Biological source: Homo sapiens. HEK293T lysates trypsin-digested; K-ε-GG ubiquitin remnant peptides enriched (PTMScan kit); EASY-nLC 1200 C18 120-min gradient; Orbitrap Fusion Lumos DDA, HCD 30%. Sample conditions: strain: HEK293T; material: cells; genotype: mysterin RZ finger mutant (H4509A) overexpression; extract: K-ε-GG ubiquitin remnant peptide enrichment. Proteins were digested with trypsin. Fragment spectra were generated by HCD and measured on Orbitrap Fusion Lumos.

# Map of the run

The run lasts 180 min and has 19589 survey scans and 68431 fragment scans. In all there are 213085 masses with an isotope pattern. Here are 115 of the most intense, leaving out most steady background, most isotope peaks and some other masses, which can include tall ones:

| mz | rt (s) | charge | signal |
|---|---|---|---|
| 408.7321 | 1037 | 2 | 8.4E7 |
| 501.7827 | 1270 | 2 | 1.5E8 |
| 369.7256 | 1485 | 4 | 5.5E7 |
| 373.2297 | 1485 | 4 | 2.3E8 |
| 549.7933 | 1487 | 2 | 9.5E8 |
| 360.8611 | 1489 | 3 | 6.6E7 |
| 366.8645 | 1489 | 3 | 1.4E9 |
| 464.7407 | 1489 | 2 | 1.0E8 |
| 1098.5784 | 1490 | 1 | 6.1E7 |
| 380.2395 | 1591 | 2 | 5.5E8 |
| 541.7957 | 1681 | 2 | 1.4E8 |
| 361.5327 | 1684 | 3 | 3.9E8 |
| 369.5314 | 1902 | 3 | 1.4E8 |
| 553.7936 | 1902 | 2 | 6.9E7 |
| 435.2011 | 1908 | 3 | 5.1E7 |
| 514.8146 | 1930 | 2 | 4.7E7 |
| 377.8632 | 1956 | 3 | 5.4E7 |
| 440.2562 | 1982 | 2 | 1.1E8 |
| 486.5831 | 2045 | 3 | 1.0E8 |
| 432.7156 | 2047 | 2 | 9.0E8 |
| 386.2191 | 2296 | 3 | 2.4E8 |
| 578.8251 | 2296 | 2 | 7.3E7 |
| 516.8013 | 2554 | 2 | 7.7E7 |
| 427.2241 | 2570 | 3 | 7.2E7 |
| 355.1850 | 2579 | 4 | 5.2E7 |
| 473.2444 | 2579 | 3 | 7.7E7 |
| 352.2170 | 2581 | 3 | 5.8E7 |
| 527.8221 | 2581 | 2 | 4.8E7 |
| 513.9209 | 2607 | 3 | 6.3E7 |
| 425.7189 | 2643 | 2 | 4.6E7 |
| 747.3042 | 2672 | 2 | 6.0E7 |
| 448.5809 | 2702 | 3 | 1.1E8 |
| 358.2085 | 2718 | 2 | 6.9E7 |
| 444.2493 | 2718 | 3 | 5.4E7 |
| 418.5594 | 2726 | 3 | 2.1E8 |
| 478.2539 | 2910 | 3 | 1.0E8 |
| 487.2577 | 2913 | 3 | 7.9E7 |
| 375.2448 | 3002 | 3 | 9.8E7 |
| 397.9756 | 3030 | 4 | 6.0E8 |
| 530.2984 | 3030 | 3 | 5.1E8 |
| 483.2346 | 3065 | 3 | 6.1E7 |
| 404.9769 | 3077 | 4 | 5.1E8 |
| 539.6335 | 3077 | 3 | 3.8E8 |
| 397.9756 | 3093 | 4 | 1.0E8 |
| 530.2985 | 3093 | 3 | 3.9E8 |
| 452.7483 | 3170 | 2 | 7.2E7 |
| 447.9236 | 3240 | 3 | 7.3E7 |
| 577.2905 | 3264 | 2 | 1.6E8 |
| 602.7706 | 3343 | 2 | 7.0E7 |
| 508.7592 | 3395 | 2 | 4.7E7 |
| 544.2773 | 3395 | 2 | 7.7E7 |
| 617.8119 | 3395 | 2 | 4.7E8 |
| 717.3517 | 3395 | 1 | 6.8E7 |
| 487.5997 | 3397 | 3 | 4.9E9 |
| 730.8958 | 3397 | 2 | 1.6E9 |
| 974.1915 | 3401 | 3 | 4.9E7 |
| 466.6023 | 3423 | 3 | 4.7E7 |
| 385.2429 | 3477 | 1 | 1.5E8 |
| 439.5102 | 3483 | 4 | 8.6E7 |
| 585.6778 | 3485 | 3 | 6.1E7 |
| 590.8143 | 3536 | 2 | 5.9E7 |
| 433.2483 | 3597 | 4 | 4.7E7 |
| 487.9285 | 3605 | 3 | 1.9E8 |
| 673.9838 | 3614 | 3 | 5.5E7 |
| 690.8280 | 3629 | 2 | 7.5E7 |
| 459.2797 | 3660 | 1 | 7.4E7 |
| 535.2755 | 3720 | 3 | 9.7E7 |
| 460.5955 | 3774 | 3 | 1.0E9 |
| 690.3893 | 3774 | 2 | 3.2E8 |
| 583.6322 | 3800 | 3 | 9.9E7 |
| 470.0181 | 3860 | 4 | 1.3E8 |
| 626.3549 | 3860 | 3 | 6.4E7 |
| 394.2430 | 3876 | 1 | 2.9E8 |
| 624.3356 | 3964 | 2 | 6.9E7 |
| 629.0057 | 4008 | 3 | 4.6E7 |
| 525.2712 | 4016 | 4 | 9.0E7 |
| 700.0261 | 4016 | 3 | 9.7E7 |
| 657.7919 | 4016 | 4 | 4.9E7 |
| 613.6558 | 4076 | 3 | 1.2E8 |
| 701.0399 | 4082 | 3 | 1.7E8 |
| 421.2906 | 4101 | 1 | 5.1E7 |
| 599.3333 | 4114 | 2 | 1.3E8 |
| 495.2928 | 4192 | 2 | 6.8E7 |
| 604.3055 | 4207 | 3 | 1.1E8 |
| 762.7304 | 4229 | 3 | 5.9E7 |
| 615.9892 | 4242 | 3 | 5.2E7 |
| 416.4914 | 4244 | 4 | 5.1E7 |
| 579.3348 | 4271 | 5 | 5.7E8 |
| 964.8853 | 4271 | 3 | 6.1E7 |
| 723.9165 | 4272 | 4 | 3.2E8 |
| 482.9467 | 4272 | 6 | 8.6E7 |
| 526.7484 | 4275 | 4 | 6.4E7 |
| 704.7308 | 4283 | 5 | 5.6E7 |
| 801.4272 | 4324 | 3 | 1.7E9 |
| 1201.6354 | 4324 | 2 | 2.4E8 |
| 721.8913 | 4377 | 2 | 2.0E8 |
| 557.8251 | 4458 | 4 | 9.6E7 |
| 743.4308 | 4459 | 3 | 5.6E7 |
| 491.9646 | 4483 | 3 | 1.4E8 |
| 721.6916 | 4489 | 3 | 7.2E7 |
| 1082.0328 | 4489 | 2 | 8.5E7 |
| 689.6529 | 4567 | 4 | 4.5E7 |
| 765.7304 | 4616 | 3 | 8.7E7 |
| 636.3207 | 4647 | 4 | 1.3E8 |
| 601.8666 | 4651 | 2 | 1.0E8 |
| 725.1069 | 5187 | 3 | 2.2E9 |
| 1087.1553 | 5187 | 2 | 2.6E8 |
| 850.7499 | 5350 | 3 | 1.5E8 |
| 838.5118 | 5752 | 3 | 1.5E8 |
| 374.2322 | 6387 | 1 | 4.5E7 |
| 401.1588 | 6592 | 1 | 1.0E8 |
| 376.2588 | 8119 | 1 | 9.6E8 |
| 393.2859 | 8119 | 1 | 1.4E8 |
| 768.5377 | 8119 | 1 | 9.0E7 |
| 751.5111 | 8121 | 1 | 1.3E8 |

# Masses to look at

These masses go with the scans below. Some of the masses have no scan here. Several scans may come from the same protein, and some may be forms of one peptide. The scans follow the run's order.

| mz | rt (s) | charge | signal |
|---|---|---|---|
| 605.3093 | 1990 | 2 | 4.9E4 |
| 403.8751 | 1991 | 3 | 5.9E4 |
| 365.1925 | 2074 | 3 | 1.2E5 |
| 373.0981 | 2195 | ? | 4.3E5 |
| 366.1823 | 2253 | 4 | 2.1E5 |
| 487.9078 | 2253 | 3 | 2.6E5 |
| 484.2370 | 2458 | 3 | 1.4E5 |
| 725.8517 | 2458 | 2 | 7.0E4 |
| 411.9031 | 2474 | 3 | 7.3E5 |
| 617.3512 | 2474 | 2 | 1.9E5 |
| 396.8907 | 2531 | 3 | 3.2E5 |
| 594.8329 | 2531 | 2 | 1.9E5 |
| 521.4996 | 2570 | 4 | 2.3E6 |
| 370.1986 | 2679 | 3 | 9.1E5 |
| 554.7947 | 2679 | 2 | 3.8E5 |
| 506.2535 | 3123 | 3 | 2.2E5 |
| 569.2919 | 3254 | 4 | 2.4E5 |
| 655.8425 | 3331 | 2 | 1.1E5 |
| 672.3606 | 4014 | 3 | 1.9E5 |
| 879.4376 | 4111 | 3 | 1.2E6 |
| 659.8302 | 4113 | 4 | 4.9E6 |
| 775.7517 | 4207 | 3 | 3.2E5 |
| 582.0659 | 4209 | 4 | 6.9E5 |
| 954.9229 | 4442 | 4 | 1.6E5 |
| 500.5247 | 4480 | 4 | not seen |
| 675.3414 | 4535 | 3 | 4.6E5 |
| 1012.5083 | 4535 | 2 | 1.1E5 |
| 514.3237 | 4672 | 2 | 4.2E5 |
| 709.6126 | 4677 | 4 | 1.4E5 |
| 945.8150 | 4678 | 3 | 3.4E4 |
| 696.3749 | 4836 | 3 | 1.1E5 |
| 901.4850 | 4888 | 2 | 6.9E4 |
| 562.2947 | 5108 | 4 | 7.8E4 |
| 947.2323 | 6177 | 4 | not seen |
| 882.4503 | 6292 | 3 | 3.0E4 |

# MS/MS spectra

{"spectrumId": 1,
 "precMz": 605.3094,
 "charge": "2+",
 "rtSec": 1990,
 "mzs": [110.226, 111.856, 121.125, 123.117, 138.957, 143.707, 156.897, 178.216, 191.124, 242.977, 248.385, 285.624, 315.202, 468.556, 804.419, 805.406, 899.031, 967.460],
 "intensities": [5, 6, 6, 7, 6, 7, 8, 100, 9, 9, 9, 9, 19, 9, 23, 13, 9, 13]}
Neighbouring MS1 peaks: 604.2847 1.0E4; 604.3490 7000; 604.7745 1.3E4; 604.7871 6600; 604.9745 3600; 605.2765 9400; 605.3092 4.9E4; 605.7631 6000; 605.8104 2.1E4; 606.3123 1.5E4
Ranked matches:
* K[+114.0429]YSSVSEPAK | 90%
What each peak is: 315.202 = y3 +PAK, 804.419 = y8, 967.460 = y9 +Y

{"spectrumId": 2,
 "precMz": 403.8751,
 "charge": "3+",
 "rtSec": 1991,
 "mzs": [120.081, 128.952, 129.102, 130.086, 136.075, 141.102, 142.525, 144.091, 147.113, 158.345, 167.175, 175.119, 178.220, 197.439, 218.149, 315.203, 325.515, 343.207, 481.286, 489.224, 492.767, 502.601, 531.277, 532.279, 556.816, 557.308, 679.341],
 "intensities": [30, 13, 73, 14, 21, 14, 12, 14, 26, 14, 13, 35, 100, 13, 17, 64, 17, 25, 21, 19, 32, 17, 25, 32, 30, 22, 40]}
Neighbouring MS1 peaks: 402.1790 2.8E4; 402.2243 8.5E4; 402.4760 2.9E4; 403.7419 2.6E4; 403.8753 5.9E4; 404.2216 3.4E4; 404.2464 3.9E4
Ranked matches:
* K[+114.0429]YSSVSEPAK | 90%
What each peak is: 147.113 = y1 +K, 218.149 = y2 +A, 315.203 = y3 +P, 531.277 = y5 +SE, 679.341 = b5, 129.102 = y1-H2O, 130.086 = y1-NH3, 136.075 = imm(Y)

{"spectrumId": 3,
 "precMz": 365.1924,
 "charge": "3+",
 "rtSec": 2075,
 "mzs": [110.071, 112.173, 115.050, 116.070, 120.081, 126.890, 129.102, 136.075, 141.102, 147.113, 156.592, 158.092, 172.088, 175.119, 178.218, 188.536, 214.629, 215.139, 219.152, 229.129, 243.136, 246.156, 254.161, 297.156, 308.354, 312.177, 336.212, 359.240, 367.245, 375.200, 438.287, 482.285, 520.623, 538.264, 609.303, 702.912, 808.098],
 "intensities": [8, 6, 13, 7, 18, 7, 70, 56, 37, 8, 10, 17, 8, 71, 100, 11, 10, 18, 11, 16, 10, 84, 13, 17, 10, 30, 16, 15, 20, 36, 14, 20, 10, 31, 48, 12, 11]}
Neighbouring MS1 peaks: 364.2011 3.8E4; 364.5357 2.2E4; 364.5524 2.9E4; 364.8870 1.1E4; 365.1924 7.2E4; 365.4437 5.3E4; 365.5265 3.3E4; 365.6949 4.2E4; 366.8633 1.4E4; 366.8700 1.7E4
Ranked matches:
* LEK[+114.0429]AYEAR | 99%
What each peak is: 175.119 = y1 +R, 246.156 = y2 +A, 375.200 = y3 +E, 538.264 = y4 +Y, 609.303 = y5 +A, 243.136 = b2 +LE, 158.092 = y1-NH3, 229.129 = y2-NH3, 215.139 = a2, 136.075 = imm(Y)

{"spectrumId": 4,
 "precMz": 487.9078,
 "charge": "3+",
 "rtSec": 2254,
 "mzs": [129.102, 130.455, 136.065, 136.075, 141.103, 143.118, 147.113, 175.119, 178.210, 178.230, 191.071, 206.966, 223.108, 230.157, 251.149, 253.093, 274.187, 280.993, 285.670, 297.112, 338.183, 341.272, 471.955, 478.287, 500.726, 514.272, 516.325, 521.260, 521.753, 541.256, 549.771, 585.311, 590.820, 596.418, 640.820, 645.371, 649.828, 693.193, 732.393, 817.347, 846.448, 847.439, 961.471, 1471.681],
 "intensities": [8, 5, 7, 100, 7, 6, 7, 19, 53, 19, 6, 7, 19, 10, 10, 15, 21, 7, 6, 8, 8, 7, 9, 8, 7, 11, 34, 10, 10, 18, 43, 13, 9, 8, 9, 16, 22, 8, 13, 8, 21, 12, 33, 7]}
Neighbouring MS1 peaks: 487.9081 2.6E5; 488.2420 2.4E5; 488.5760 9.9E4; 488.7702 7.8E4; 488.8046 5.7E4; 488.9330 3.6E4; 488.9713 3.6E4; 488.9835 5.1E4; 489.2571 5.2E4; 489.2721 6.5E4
Ranked matches:
* YSLHDNSEK[+114.0429]VR | 99%
What each peak is: 175.119 = y1 +R, 274.187 = y2 +V, 516.325 = y3 +K[+114.0429], 645.371 = y4 +E, 732.393 = y5 +S, 846.448 = y6 +N, 961.471 = y7 +D, 549.771 = y8++ +H, 649.828 = y10++ +SL, 817.347 = b7, 541.256 = y8-NH3++, 640.820 = y10-H2O++, 223.108 = a2, 251.149 = internal LH, 253.093 = internal HD, 338.183 = internal SLH, 136.075 = imm(Y)

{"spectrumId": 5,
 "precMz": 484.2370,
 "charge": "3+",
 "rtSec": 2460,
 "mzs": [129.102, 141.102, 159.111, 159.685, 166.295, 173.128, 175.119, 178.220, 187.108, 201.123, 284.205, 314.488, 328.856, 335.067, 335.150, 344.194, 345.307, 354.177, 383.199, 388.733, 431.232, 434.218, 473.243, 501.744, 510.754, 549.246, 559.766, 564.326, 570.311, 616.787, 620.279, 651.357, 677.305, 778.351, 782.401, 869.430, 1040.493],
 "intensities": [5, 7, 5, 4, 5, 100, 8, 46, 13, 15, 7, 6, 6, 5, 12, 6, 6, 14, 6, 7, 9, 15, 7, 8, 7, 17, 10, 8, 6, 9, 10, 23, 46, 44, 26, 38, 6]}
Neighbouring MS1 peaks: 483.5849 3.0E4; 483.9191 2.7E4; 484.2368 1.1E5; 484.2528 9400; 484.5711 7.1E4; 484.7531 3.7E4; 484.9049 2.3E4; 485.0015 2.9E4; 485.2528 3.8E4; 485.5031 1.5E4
Ranked matches:
* SLETK[+114.0429]TGADVC[+57.0215]R | 99%
What each peak is: 175.119 = y1 +R, 335.150 = y2 +C[+57.0215], 434.218 = y3 +V, 549.246 = y4 +D, 620.279 = y5 +A, 677.305 = y6 +G, 778.351 = y7 +T, 510.754 = y8++ +K[+114.0429], 201.123 = b2 +SL, 501.744 = y8-H2O++, 616.787 = y10-H2O++, 173.128 = a2, 344.194 = internal TK[+114.0429]

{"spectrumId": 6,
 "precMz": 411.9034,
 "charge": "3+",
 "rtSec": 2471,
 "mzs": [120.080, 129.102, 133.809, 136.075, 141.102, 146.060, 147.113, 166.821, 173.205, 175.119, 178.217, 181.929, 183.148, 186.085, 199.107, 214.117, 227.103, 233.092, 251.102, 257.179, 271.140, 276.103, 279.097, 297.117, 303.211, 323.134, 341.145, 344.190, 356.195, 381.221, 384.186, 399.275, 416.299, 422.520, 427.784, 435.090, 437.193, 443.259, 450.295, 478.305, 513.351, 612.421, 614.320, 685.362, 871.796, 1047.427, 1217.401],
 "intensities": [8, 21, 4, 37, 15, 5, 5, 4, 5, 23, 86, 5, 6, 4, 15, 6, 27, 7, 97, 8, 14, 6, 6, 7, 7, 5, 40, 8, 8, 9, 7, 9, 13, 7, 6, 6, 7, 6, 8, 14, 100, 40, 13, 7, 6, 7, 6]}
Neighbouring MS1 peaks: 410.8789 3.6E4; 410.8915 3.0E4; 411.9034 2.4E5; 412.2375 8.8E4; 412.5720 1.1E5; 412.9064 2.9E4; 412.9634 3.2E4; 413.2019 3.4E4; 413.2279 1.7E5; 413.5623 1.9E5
Ranked matches:
* DYTK[+114.0429]VPIKR | 99%
What each peak is: 175.119 = y1 +R, 303.211 = y2 +K, 416.299 = y3 +I, 513.351 = y4 +P, 257.179 = y4++, 612.421 = y5 +V, 427.784 = y6++ +K[+114.0429], 478.305 = y7++ +T, 279.097 = b2 +DY, 399.275 = y3-NH3, 251.102 = a2, 443.259 = internal TK[+114.0429]V, 136.075 = imm(Y)

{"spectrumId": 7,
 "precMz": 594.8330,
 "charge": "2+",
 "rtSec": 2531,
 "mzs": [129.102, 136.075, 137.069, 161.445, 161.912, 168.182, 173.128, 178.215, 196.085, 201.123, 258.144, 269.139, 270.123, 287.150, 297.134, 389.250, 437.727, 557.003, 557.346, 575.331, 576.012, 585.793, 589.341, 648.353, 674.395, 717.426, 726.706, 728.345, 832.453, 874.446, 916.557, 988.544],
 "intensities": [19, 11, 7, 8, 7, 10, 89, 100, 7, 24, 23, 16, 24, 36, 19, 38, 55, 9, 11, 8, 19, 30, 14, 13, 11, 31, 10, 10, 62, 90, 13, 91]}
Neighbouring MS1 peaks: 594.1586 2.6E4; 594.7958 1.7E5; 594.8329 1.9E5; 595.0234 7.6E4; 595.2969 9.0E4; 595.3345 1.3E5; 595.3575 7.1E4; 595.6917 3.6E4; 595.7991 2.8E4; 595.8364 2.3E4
Ranked matches:
* SLGVDSQIK[+114.0429]K | 95%
What each peak is: 389.250 = y2 +K[+114.0429]K, 717.426 = y5 +SQI, 832.453 = y6 +D, 988.544 = y8 +GV, 201.123 = b2 +SL, 258.144 = b3 +G, 129.102 = y1-H2O, 173.128 = a2

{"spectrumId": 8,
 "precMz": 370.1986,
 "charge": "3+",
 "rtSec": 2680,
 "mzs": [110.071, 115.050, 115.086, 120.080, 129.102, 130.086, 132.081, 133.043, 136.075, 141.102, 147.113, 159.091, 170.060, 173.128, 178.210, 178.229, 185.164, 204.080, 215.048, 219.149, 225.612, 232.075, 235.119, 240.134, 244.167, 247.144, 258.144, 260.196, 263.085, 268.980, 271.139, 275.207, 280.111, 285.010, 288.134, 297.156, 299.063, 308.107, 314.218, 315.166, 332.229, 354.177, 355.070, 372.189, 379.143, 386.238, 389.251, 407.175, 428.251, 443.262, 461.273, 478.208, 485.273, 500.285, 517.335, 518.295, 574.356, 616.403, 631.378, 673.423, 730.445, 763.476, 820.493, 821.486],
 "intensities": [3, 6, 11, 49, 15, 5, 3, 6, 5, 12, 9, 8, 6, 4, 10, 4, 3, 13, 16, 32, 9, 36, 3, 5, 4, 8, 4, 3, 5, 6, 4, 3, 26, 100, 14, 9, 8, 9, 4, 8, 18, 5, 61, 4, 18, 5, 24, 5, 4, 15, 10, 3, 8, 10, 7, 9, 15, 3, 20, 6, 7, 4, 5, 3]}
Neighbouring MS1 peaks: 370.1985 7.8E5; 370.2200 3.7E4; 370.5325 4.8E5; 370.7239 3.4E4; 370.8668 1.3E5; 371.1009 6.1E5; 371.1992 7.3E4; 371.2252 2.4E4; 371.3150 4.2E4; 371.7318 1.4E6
Ranked matches:
* AC[+57.0215]FVLEK[+114.0429]K | 99%
What each peak is: 147.113 = y1 +K, 389.251 = y2 +K[+114.0429], 518.295 = y3 +E, 631.378 = y4 +L, 730.445 = y5 +V, 232.075 = b2 +AC[+57.0215], 379.143 = b3 +F, 478.208 = b4 +V, 129.102 = y1-H2O, 130.086 = y1-NH3, 500.285 = y3-H2O, 204.080 = a2, 407.175 = internal C[+57.0215]FV, 485.273 = internal LEK[+114.0429], 120.080 = imm(F), 133.043 = imm(C(cam))

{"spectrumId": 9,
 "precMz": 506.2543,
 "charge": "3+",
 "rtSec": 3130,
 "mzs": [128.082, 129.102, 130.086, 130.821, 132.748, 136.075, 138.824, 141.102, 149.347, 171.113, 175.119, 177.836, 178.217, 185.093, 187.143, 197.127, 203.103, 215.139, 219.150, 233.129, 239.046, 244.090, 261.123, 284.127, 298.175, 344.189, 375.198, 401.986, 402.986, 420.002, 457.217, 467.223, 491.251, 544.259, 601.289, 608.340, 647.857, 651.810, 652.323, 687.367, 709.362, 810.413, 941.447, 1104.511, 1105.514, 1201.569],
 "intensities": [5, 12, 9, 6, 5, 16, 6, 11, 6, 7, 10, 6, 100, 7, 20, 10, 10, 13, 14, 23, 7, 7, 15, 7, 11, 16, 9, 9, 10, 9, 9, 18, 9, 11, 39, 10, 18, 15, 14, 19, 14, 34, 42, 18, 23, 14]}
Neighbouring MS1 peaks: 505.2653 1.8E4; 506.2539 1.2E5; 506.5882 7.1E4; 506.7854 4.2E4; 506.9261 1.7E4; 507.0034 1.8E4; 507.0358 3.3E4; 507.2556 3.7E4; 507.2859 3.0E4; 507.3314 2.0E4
Ranked matches:
* ITTPYMTK[+114.0429]YER | 99%
What each peak is: 175.119 = y1 +R, 467.223 = y3 +YE, 709.362 = y4 +K[+114.0429], 810.413 = y5 +T, 941.447 = y6 +M, 1104.511 = y7 +Y, 1201.569 = y8 +P, 601.289 = y8++, 651.810 = y9++ +T, 215.139 = b2 +IT, 197.127 = b2-H2O, 298.175 = b3-H2O, 187.143 = a2, 136.075 = imm(Y), 1105.514 = y7 isotope

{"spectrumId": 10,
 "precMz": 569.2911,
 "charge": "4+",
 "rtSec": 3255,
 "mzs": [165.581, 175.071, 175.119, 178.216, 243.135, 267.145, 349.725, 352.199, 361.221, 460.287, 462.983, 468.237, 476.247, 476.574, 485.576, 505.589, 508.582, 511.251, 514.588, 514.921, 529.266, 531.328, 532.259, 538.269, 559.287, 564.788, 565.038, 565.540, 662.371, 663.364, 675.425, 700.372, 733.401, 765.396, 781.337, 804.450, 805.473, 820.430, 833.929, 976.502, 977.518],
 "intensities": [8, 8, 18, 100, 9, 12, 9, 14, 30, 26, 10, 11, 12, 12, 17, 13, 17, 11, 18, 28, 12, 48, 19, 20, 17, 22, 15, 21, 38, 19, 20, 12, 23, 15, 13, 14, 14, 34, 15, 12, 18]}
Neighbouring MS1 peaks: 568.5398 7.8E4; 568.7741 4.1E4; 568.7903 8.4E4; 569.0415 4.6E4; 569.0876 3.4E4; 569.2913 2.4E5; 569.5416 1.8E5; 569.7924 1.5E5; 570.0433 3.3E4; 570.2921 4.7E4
Ranked matches:
* DSGHLVHK[+114.0429]DTLHSAMAVVSR | 90%
What each peak is: 175.119 = y1 +R, 361.221 = y3 +VS, 460.287 = y4 +V, 531.328 = y5 +A, 662.371 = y6 +M, 733.401 = y7 +A, 820.430 = y8 +S, 485.576 = b12+++, 514.588 = b13+++ +S, 538.269 = b14+++ +A, 175.071 = a2, 564.788 = prec-H2O++++, 565.038 = prec-NH3++++, 352.199 = internal TLH, 514.921 = b13+++ isotope

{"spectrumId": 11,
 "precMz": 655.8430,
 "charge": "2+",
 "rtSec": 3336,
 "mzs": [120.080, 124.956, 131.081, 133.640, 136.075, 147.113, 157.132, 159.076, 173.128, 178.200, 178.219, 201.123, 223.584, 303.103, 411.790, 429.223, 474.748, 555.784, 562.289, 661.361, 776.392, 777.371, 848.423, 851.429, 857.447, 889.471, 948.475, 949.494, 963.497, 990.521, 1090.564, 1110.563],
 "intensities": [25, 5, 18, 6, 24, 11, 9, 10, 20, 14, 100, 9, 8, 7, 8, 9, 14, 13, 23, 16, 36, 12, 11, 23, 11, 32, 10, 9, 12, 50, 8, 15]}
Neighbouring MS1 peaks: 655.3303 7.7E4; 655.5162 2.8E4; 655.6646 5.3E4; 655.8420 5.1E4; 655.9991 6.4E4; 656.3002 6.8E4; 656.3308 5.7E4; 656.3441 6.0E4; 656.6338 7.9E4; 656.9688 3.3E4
Ranked matches:
* ISFVDC[+57.0215]SK[+114.0429]IK | 50%
* ISFVDC[+57.0215]SKIK[+114.0429] | 5%
What each peak is for the first candidate: 147.113 = y1 +K, 963.497 = y7, 1110.563 = y8 +F, 555.784 = y8++, 201.123 = b2 +IS, 562.289 = b5 +FVD, 173.128 = a2, 120.080 = imm(F)

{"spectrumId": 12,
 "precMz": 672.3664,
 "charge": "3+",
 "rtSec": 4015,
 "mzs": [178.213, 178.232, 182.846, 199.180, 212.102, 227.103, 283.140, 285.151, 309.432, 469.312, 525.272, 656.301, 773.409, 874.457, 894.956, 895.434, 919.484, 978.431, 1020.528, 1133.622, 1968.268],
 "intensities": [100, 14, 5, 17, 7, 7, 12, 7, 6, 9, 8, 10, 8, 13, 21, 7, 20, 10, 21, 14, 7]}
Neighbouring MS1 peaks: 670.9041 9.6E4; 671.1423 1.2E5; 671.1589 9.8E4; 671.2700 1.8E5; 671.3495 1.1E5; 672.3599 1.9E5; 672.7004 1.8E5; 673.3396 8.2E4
Ranked matches:
* ILPEQGLMLTGSADK[+114.0429]TVK | 55%
What each peak is: 919.484 = y8, 1020.528 = y9 +T, 1133.622 = y10 +L, 894.956 = y16++, 773.409 = y14-NH3++, 199.180 = a2

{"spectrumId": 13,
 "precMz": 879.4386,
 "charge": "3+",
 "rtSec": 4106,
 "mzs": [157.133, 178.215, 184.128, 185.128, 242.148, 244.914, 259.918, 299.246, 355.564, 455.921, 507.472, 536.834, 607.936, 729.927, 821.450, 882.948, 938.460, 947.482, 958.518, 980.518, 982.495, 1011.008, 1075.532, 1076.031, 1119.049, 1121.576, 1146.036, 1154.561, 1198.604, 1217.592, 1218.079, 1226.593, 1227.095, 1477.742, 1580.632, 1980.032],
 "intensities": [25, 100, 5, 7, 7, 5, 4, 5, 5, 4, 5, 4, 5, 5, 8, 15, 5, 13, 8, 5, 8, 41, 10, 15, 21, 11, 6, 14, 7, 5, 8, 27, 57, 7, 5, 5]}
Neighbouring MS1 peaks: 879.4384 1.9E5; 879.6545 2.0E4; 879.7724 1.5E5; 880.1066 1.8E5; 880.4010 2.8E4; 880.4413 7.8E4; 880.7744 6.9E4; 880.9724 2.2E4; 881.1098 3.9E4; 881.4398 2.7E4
Ranked matches:
* AIGSASEGAQSSLQEVYHK[+114.0429]SMTLK | 95%
* AIGSASEGAQSSLQEVYHKSMTLK[+114.0429] | 5%
What each peak is for the first candidate: 821.450 = y6, 958.518 = y7 +H, 1121.576 = y8 +Y, 1477.742 = y11 +QEV, 882.948 = y14++ +SSL, 982.495 = y16++ +AQ, 1011.008 = y17++ +G, 1075.532 = y18++ +E, 1119.049 = y19++ +S, 1154.561 = y20++ +A, 1226.593 = y22++ +GS, 185.128 = b2 +AI, 242.148 = b3 +G, 938.460 = y15-NH3++, 1146.036 = y20-NH3++, 1217.592 = y22-H2O++, 1218.079 = y22-NH3++, 157.133 = a2, 1076.031 = y18++ isotope, 1227.095 = y22++ isotope

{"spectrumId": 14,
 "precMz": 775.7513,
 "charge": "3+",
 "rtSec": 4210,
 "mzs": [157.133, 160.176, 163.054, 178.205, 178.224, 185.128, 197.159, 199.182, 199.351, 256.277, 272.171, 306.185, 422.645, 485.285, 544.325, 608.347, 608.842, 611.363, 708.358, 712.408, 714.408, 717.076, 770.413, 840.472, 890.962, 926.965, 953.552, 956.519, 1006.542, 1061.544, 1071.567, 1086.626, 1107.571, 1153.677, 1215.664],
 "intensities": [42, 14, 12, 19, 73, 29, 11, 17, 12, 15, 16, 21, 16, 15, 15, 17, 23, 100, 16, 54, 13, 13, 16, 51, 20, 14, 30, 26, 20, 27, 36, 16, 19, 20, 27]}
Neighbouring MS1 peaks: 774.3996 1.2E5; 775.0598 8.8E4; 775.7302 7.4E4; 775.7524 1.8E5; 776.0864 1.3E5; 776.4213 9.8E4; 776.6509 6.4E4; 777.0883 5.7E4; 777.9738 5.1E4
Ranked matches:
* ALETSK[+114.0429]ADLESLLQTPGGKPR | 90%
What each peak is: 272.171 = y2 +PR, 611.363 = y6, 306.185 = y6++, 712.408 = y7 +T, 840.472 = y8 +Q, 953.552 = y9 +L, 1153.677 = y11 +SL, 1006.542 = y18++, 185.128 = b2 +AL, 157.133 = a2

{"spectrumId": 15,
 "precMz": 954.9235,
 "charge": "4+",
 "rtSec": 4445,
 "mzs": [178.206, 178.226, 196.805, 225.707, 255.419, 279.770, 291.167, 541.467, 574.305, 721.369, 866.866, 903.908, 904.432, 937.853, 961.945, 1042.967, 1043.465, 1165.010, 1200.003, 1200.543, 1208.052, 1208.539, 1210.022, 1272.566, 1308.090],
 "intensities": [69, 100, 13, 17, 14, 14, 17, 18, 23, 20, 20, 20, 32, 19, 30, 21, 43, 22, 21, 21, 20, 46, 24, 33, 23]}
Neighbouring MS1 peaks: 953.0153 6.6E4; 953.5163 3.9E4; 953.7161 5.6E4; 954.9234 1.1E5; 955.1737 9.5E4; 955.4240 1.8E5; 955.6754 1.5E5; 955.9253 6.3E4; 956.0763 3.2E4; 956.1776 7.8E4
Ranked matches:
* IK[+114.0429]QC[+57.0215]LEDSDAGASNEYDSSPAAWNKEDFPWSGK | 55%
* IKQC[+57.0215]LEDSDAGASNEYDSSPAAWNK[+114.0429]EDFPWSGK | 5%
What each peak is for the first candidate: 291.167 = y3 +SGK, 574.305 = y5 +PW, 721.369 = y6 +F, 903.908 = y16++, 1042.967 = y18++ +YD, 1208.052 = y21++ +SNE, 866.866 = b15++, 1043.465 = y18++ isotope

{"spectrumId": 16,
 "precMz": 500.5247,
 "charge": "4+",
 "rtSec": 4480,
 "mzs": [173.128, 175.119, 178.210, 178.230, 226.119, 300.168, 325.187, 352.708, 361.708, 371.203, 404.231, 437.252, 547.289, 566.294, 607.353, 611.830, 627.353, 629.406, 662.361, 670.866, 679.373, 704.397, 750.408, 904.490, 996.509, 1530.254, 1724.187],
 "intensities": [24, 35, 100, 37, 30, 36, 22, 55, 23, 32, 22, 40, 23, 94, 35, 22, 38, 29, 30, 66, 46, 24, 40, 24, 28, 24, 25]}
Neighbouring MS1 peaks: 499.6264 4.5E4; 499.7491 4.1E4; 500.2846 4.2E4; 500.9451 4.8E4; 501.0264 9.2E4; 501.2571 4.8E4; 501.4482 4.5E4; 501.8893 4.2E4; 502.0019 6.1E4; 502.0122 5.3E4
Ranked matches:
* IHNK[+114.0429]LEFPQVLYLDR | 90%
What each peak is: 175.119 = y1 +R, 566.294 = y4 +YLD, 679.373 = y5 +L, 996.509 = b7, 547.289 = b8++ +P, 662.361 = y5-NH3, 325.187 = internal PQV

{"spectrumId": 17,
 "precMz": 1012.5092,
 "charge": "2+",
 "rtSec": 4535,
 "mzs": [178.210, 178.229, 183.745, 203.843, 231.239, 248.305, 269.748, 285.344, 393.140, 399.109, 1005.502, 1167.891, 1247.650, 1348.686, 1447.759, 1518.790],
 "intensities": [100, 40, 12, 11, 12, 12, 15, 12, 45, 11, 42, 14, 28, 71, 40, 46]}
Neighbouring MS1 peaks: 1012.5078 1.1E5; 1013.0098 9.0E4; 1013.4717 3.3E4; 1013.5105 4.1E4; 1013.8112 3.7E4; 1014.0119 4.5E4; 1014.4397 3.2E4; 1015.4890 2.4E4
Ranked matches:
* YNDIAVTK[+114.0429]SSWEELVR | 90%
What each peak is: 1005.502 = y8, 1247.650 = y9 +K[+114.0429], 1348.686 = y10 +T, 1447.759 = y11 +V, 1518.790 = y12 +A, 393.140 = b3 +YND

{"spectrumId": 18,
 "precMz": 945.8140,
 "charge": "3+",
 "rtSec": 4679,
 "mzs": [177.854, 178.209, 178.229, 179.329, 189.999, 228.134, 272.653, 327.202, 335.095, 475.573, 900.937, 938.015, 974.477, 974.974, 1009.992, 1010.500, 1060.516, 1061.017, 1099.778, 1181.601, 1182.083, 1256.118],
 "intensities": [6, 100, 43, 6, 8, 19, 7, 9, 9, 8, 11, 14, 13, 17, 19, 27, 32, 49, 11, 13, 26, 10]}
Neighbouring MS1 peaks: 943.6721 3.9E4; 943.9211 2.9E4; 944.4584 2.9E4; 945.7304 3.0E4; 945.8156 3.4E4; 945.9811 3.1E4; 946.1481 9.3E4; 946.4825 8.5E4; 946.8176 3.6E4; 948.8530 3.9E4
Ranked matches:
* INVFK[+114.0429]TAFSENEDDESRPAVALIR | 90%
What each peak is: 900.937 = y16++, 974.477 = y17++ +F, 1009.992 = y18++ +A, 1060.516 = y19++ +T, 1181.601 = y20++ +K[+114.0429], 228.134 = b2 +IN, 327.202 = b3 +V, 974.974 = y17++ isotope, 1010.500 = y18++ isotope, 1061.017 = y19++ isotope

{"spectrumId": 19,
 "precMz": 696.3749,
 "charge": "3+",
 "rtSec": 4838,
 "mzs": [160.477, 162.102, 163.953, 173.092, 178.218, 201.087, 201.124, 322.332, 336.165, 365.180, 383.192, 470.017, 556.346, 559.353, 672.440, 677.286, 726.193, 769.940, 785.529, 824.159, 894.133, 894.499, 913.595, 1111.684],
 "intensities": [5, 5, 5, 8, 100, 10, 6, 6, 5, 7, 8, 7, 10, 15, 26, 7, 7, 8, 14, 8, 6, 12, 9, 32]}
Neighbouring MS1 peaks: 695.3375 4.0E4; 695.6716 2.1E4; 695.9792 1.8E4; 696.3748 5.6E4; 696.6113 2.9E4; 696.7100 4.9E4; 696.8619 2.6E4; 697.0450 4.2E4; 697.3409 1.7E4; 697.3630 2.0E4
Ranked matches:
* EAVTFDQANPTQILGK[+114.0429]LK | 90%
What each peak is: 559.353 = y4, 672.440 = y5 +L, 785.529 = y6 +I, 913.595 = y7 +Q, 1111.684 = y9 +PT, 556.346 = y9++, 894.499 = y15++, 201.087 = b2 +EA, 383.192 = b4-H2O, 173.092 = a2, 201.124 = internal VT

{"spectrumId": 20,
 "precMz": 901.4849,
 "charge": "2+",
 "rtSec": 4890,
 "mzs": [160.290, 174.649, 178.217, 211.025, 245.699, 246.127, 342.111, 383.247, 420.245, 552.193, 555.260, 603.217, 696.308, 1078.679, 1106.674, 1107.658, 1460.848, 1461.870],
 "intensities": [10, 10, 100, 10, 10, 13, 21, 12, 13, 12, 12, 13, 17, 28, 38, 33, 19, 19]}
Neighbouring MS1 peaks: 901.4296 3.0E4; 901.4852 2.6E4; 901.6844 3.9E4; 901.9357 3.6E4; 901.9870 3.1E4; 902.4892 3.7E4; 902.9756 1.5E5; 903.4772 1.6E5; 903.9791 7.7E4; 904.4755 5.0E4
Ranked matches: unassigned

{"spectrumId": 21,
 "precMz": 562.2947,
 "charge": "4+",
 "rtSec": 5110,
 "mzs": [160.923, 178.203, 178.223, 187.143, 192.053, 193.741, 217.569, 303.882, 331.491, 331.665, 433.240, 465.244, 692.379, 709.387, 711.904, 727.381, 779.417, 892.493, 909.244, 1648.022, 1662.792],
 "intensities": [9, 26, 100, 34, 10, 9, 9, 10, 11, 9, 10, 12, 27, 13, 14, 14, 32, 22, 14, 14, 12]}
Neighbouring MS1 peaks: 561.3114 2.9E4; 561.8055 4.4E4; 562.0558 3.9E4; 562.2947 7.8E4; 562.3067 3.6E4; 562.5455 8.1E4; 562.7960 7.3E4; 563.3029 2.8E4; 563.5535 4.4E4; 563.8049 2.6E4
Ranked matches:
* NLHVIDLDDATFLSAK[+114.0429]FGR | 60%
What each peak is: 779.417 = y6, 892.493 = y7 +L, 692.379 = b6

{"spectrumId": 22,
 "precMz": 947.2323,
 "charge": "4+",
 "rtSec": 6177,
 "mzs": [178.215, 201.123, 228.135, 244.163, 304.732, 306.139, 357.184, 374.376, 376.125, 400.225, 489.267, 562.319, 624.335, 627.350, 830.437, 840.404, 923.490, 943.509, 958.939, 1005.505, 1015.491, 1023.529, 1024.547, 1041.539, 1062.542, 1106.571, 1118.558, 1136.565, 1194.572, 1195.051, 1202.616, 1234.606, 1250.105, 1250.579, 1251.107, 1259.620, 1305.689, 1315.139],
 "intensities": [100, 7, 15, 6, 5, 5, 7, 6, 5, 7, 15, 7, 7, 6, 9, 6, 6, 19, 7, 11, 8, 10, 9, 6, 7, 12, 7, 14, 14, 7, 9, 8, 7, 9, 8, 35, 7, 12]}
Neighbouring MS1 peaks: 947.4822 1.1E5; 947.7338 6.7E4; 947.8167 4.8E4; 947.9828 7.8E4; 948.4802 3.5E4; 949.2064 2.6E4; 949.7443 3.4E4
Ranked matches:
* LNATNIELATVQPGQNFHMFTKEELEEVIK[+114.0429]DI | 60%
What each peak is: 489.267 = y3 +K[+114.0429]DI, 1118.558 = y17++, 1259.620 = y20++ +PGQ, 228.135 = b2 +LN, 400.225 = b4 +AT, 627.350 = b6 +NI, 1041.539 = b10, 1251.107 = y20-NH3++, 1315.139 = y21-NH3++, 923.490 = b9-NH3, 1023.529 = b10-H2O, 1024.547 = b10-NH3

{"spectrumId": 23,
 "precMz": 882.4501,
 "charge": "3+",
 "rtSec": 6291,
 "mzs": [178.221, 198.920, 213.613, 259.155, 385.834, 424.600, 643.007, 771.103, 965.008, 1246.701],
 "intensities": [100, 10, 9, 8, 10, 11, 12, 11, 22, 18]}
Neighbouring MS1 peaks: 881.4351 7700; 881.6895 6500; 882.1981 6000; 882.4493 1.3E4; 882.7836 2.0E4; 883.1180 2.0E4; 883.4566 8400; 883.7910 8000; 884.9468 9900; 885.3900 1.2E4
Ranked matches:
* EC[+57.0215]SLQVPEDELVSTLK[+114.0429]QLVSEK | 35%
* EC[+57.0215]SLQVPEDELVSTLKQLVSEK[+114.0429] | 25%
What each peak is for the first candidate: 1246.701 = y10, 965.008 = y16++

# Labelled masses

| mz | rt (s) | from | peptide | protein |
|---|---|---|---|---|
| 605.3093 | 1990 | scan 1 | K[+114.0429]YSSVSEPAK | PLAA |
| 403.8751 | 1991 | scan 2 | K[+114.0429]YSSVSEPAK | PLAA |
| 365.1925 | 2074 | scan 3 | LEK[+114.0429]AYEAR | RECQL |
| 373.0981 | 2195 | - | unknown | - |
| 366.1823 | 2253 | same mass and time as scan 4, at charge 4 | YSLHDNSEK[+114.0429]VR | NCAPG2 |
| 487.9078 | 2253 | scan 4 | YSLHDNSEK[+114.0429]VR | NCAPG2 |
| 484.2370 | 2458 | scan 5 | SLETK[+114.0429]TGADVC[+57.0215]R | NCAPG2 |
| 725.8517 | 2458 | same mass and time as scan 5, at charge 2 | SLETK[+114.0429]TGADVC[+57.0215]R | NCAPG2 |
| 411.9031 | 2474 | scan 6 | DYTK[+114.0429]VPIKR | MAGED1 |
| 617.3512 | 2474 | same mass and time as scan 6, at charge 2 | DYTK[+114.0429]VPIKR | MAGED1 |
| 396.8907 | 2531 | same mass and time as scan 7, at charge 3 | SLGVDSQIK[+114.0429]K | PLAA |
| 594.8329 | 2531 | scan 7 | SLGVDSQIK[+114.0429]K | PLAA |
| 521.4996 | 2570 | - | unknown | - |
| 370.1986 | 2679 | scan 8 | AC[+57.0215]FVLEK[+114.0429]K | MAGED1 |
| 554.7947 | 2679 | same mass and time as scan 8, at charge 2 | AC[+57.0215]FVLEK[+114.0429]K | MAGED1 |
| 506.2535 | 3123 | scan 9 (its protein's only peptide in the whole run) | ITTPYMTK[+114.0429]YER | POLR2F (rests on one peptide) |
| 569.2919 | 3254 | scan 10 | DSGHLVHK[+114.0429]DTLHSAMAVVSR | HECTD1 |
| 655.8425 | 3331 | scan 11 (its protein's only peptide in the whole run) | ISFVDC[+57.0215]SK[+114.0429]IK (uncertain) | CTH, if the peptide is right (rests on one peptide) |
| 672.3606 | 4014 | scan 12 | ILPEQGLMLTGSADK[+114.0429]TVK (uncertain) | PLAA, if the peptide is right |
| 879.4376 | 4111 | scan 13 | AIGSASEGAQSSLQEVYHK[+114.0429]SMTLK (site uncertain) | PSMA5 |
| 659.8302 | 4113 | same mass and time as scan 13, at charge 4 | AIGSASEGAQSSLQEVYHK[+114.0429]SMTLK (site uncertain) | PSMA5 |
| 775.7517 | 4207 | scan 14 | ALETSK[+114.0429]ADLESLLQTPGGKPR | NCAPG2 |
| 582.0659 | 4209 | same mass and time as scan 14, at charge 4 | ALETSK[+114.0429]ADLESLLQTPGGKPR | NCAPG2 |
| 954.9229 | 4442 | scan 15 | IK[+114.0429]QC[+57.0215]LEDSDAGASNEYDSSPAAWNKEDFPWSGK (uncertain) | RECQL, if the peptide is right |
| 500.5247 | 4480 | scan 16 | IHNK[+114.0429]LEFPQVLYLDR | USP25 |
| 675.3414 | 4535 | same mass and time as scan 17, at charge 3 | YNDIAVTK[+114.0429]SSWEELVR | USP25 |
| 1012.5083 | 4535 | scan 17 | YNDIAVTK[+114.0429]SSWEELVR | USP25 |
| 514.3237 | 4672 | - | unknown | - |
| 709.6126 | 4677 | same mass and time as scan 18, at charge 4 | INVFK[+114.0429]TAFSENEDDESRPAVALIR | HECTD1 |
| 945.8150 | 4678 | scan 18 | INVFK[+114.0429]TAFSENEDDESRPAVALIR | HECTD1 |
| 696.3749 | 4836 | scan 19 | EAVTFDQANPTQILGK[+114.0429]LK | PLAA |
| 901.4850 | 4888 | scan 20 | unknown | - |
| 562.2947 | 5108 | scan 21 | NLHVIDLDDATFLSAK[+114.0429]FGR (uncertain) | ARL14EP, if the peptide is right |
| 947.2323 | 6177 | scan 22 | LNATNIELATVQPGQNFHMFTKEELEEVIK[+114.0429]DI (uncertain) | PSMA5, if the peptide is right |
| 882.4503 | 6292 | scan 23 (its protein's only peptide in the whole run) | EC[+57.0215]SLQVPEDELVSTLK[+114.0429]QLVSEK (only a guess) | UBL4A, if the peptide is right (rests on one peptide) |

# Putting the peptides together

- Scans 1, 2, 7 and 19: 3 peptides of Phospholipase A-2-activating protein (PLAA, Q9Y263). These scans cover residues 539-556 and 765-783 of its 795 residues. Scan 12 may belong here too.
- Scans 4, 5 and 14: 3 peptides of Condensin-2 complex subunit G2 (NCAPG2, Q86XI2). These scans cover residues 174-185, 466-476 and 791-811 of its 1143 residues.
- Scans 6 and 8: 2 peptides of Melanoma-associated antigen D1 (MAGED1, Q9Y5V3). These scans cover residues 486-494 and 516-523 of its 778 residues.
- Scans 10 and 18: 2 peptides of E3 ubiquitin-protein ligase HECTD1 (HECTD1, Q9ULT8). These scans cover residues 153-172 and 943-966 of its 2610 residues.
- Scans 16 and 17: 2 peptides of Ubiquitin carboxyl-terminal hydrolase 25 (USP25, Q9UHP3). These scans cover residues 389-403 and 623-638 of its 1055 residues.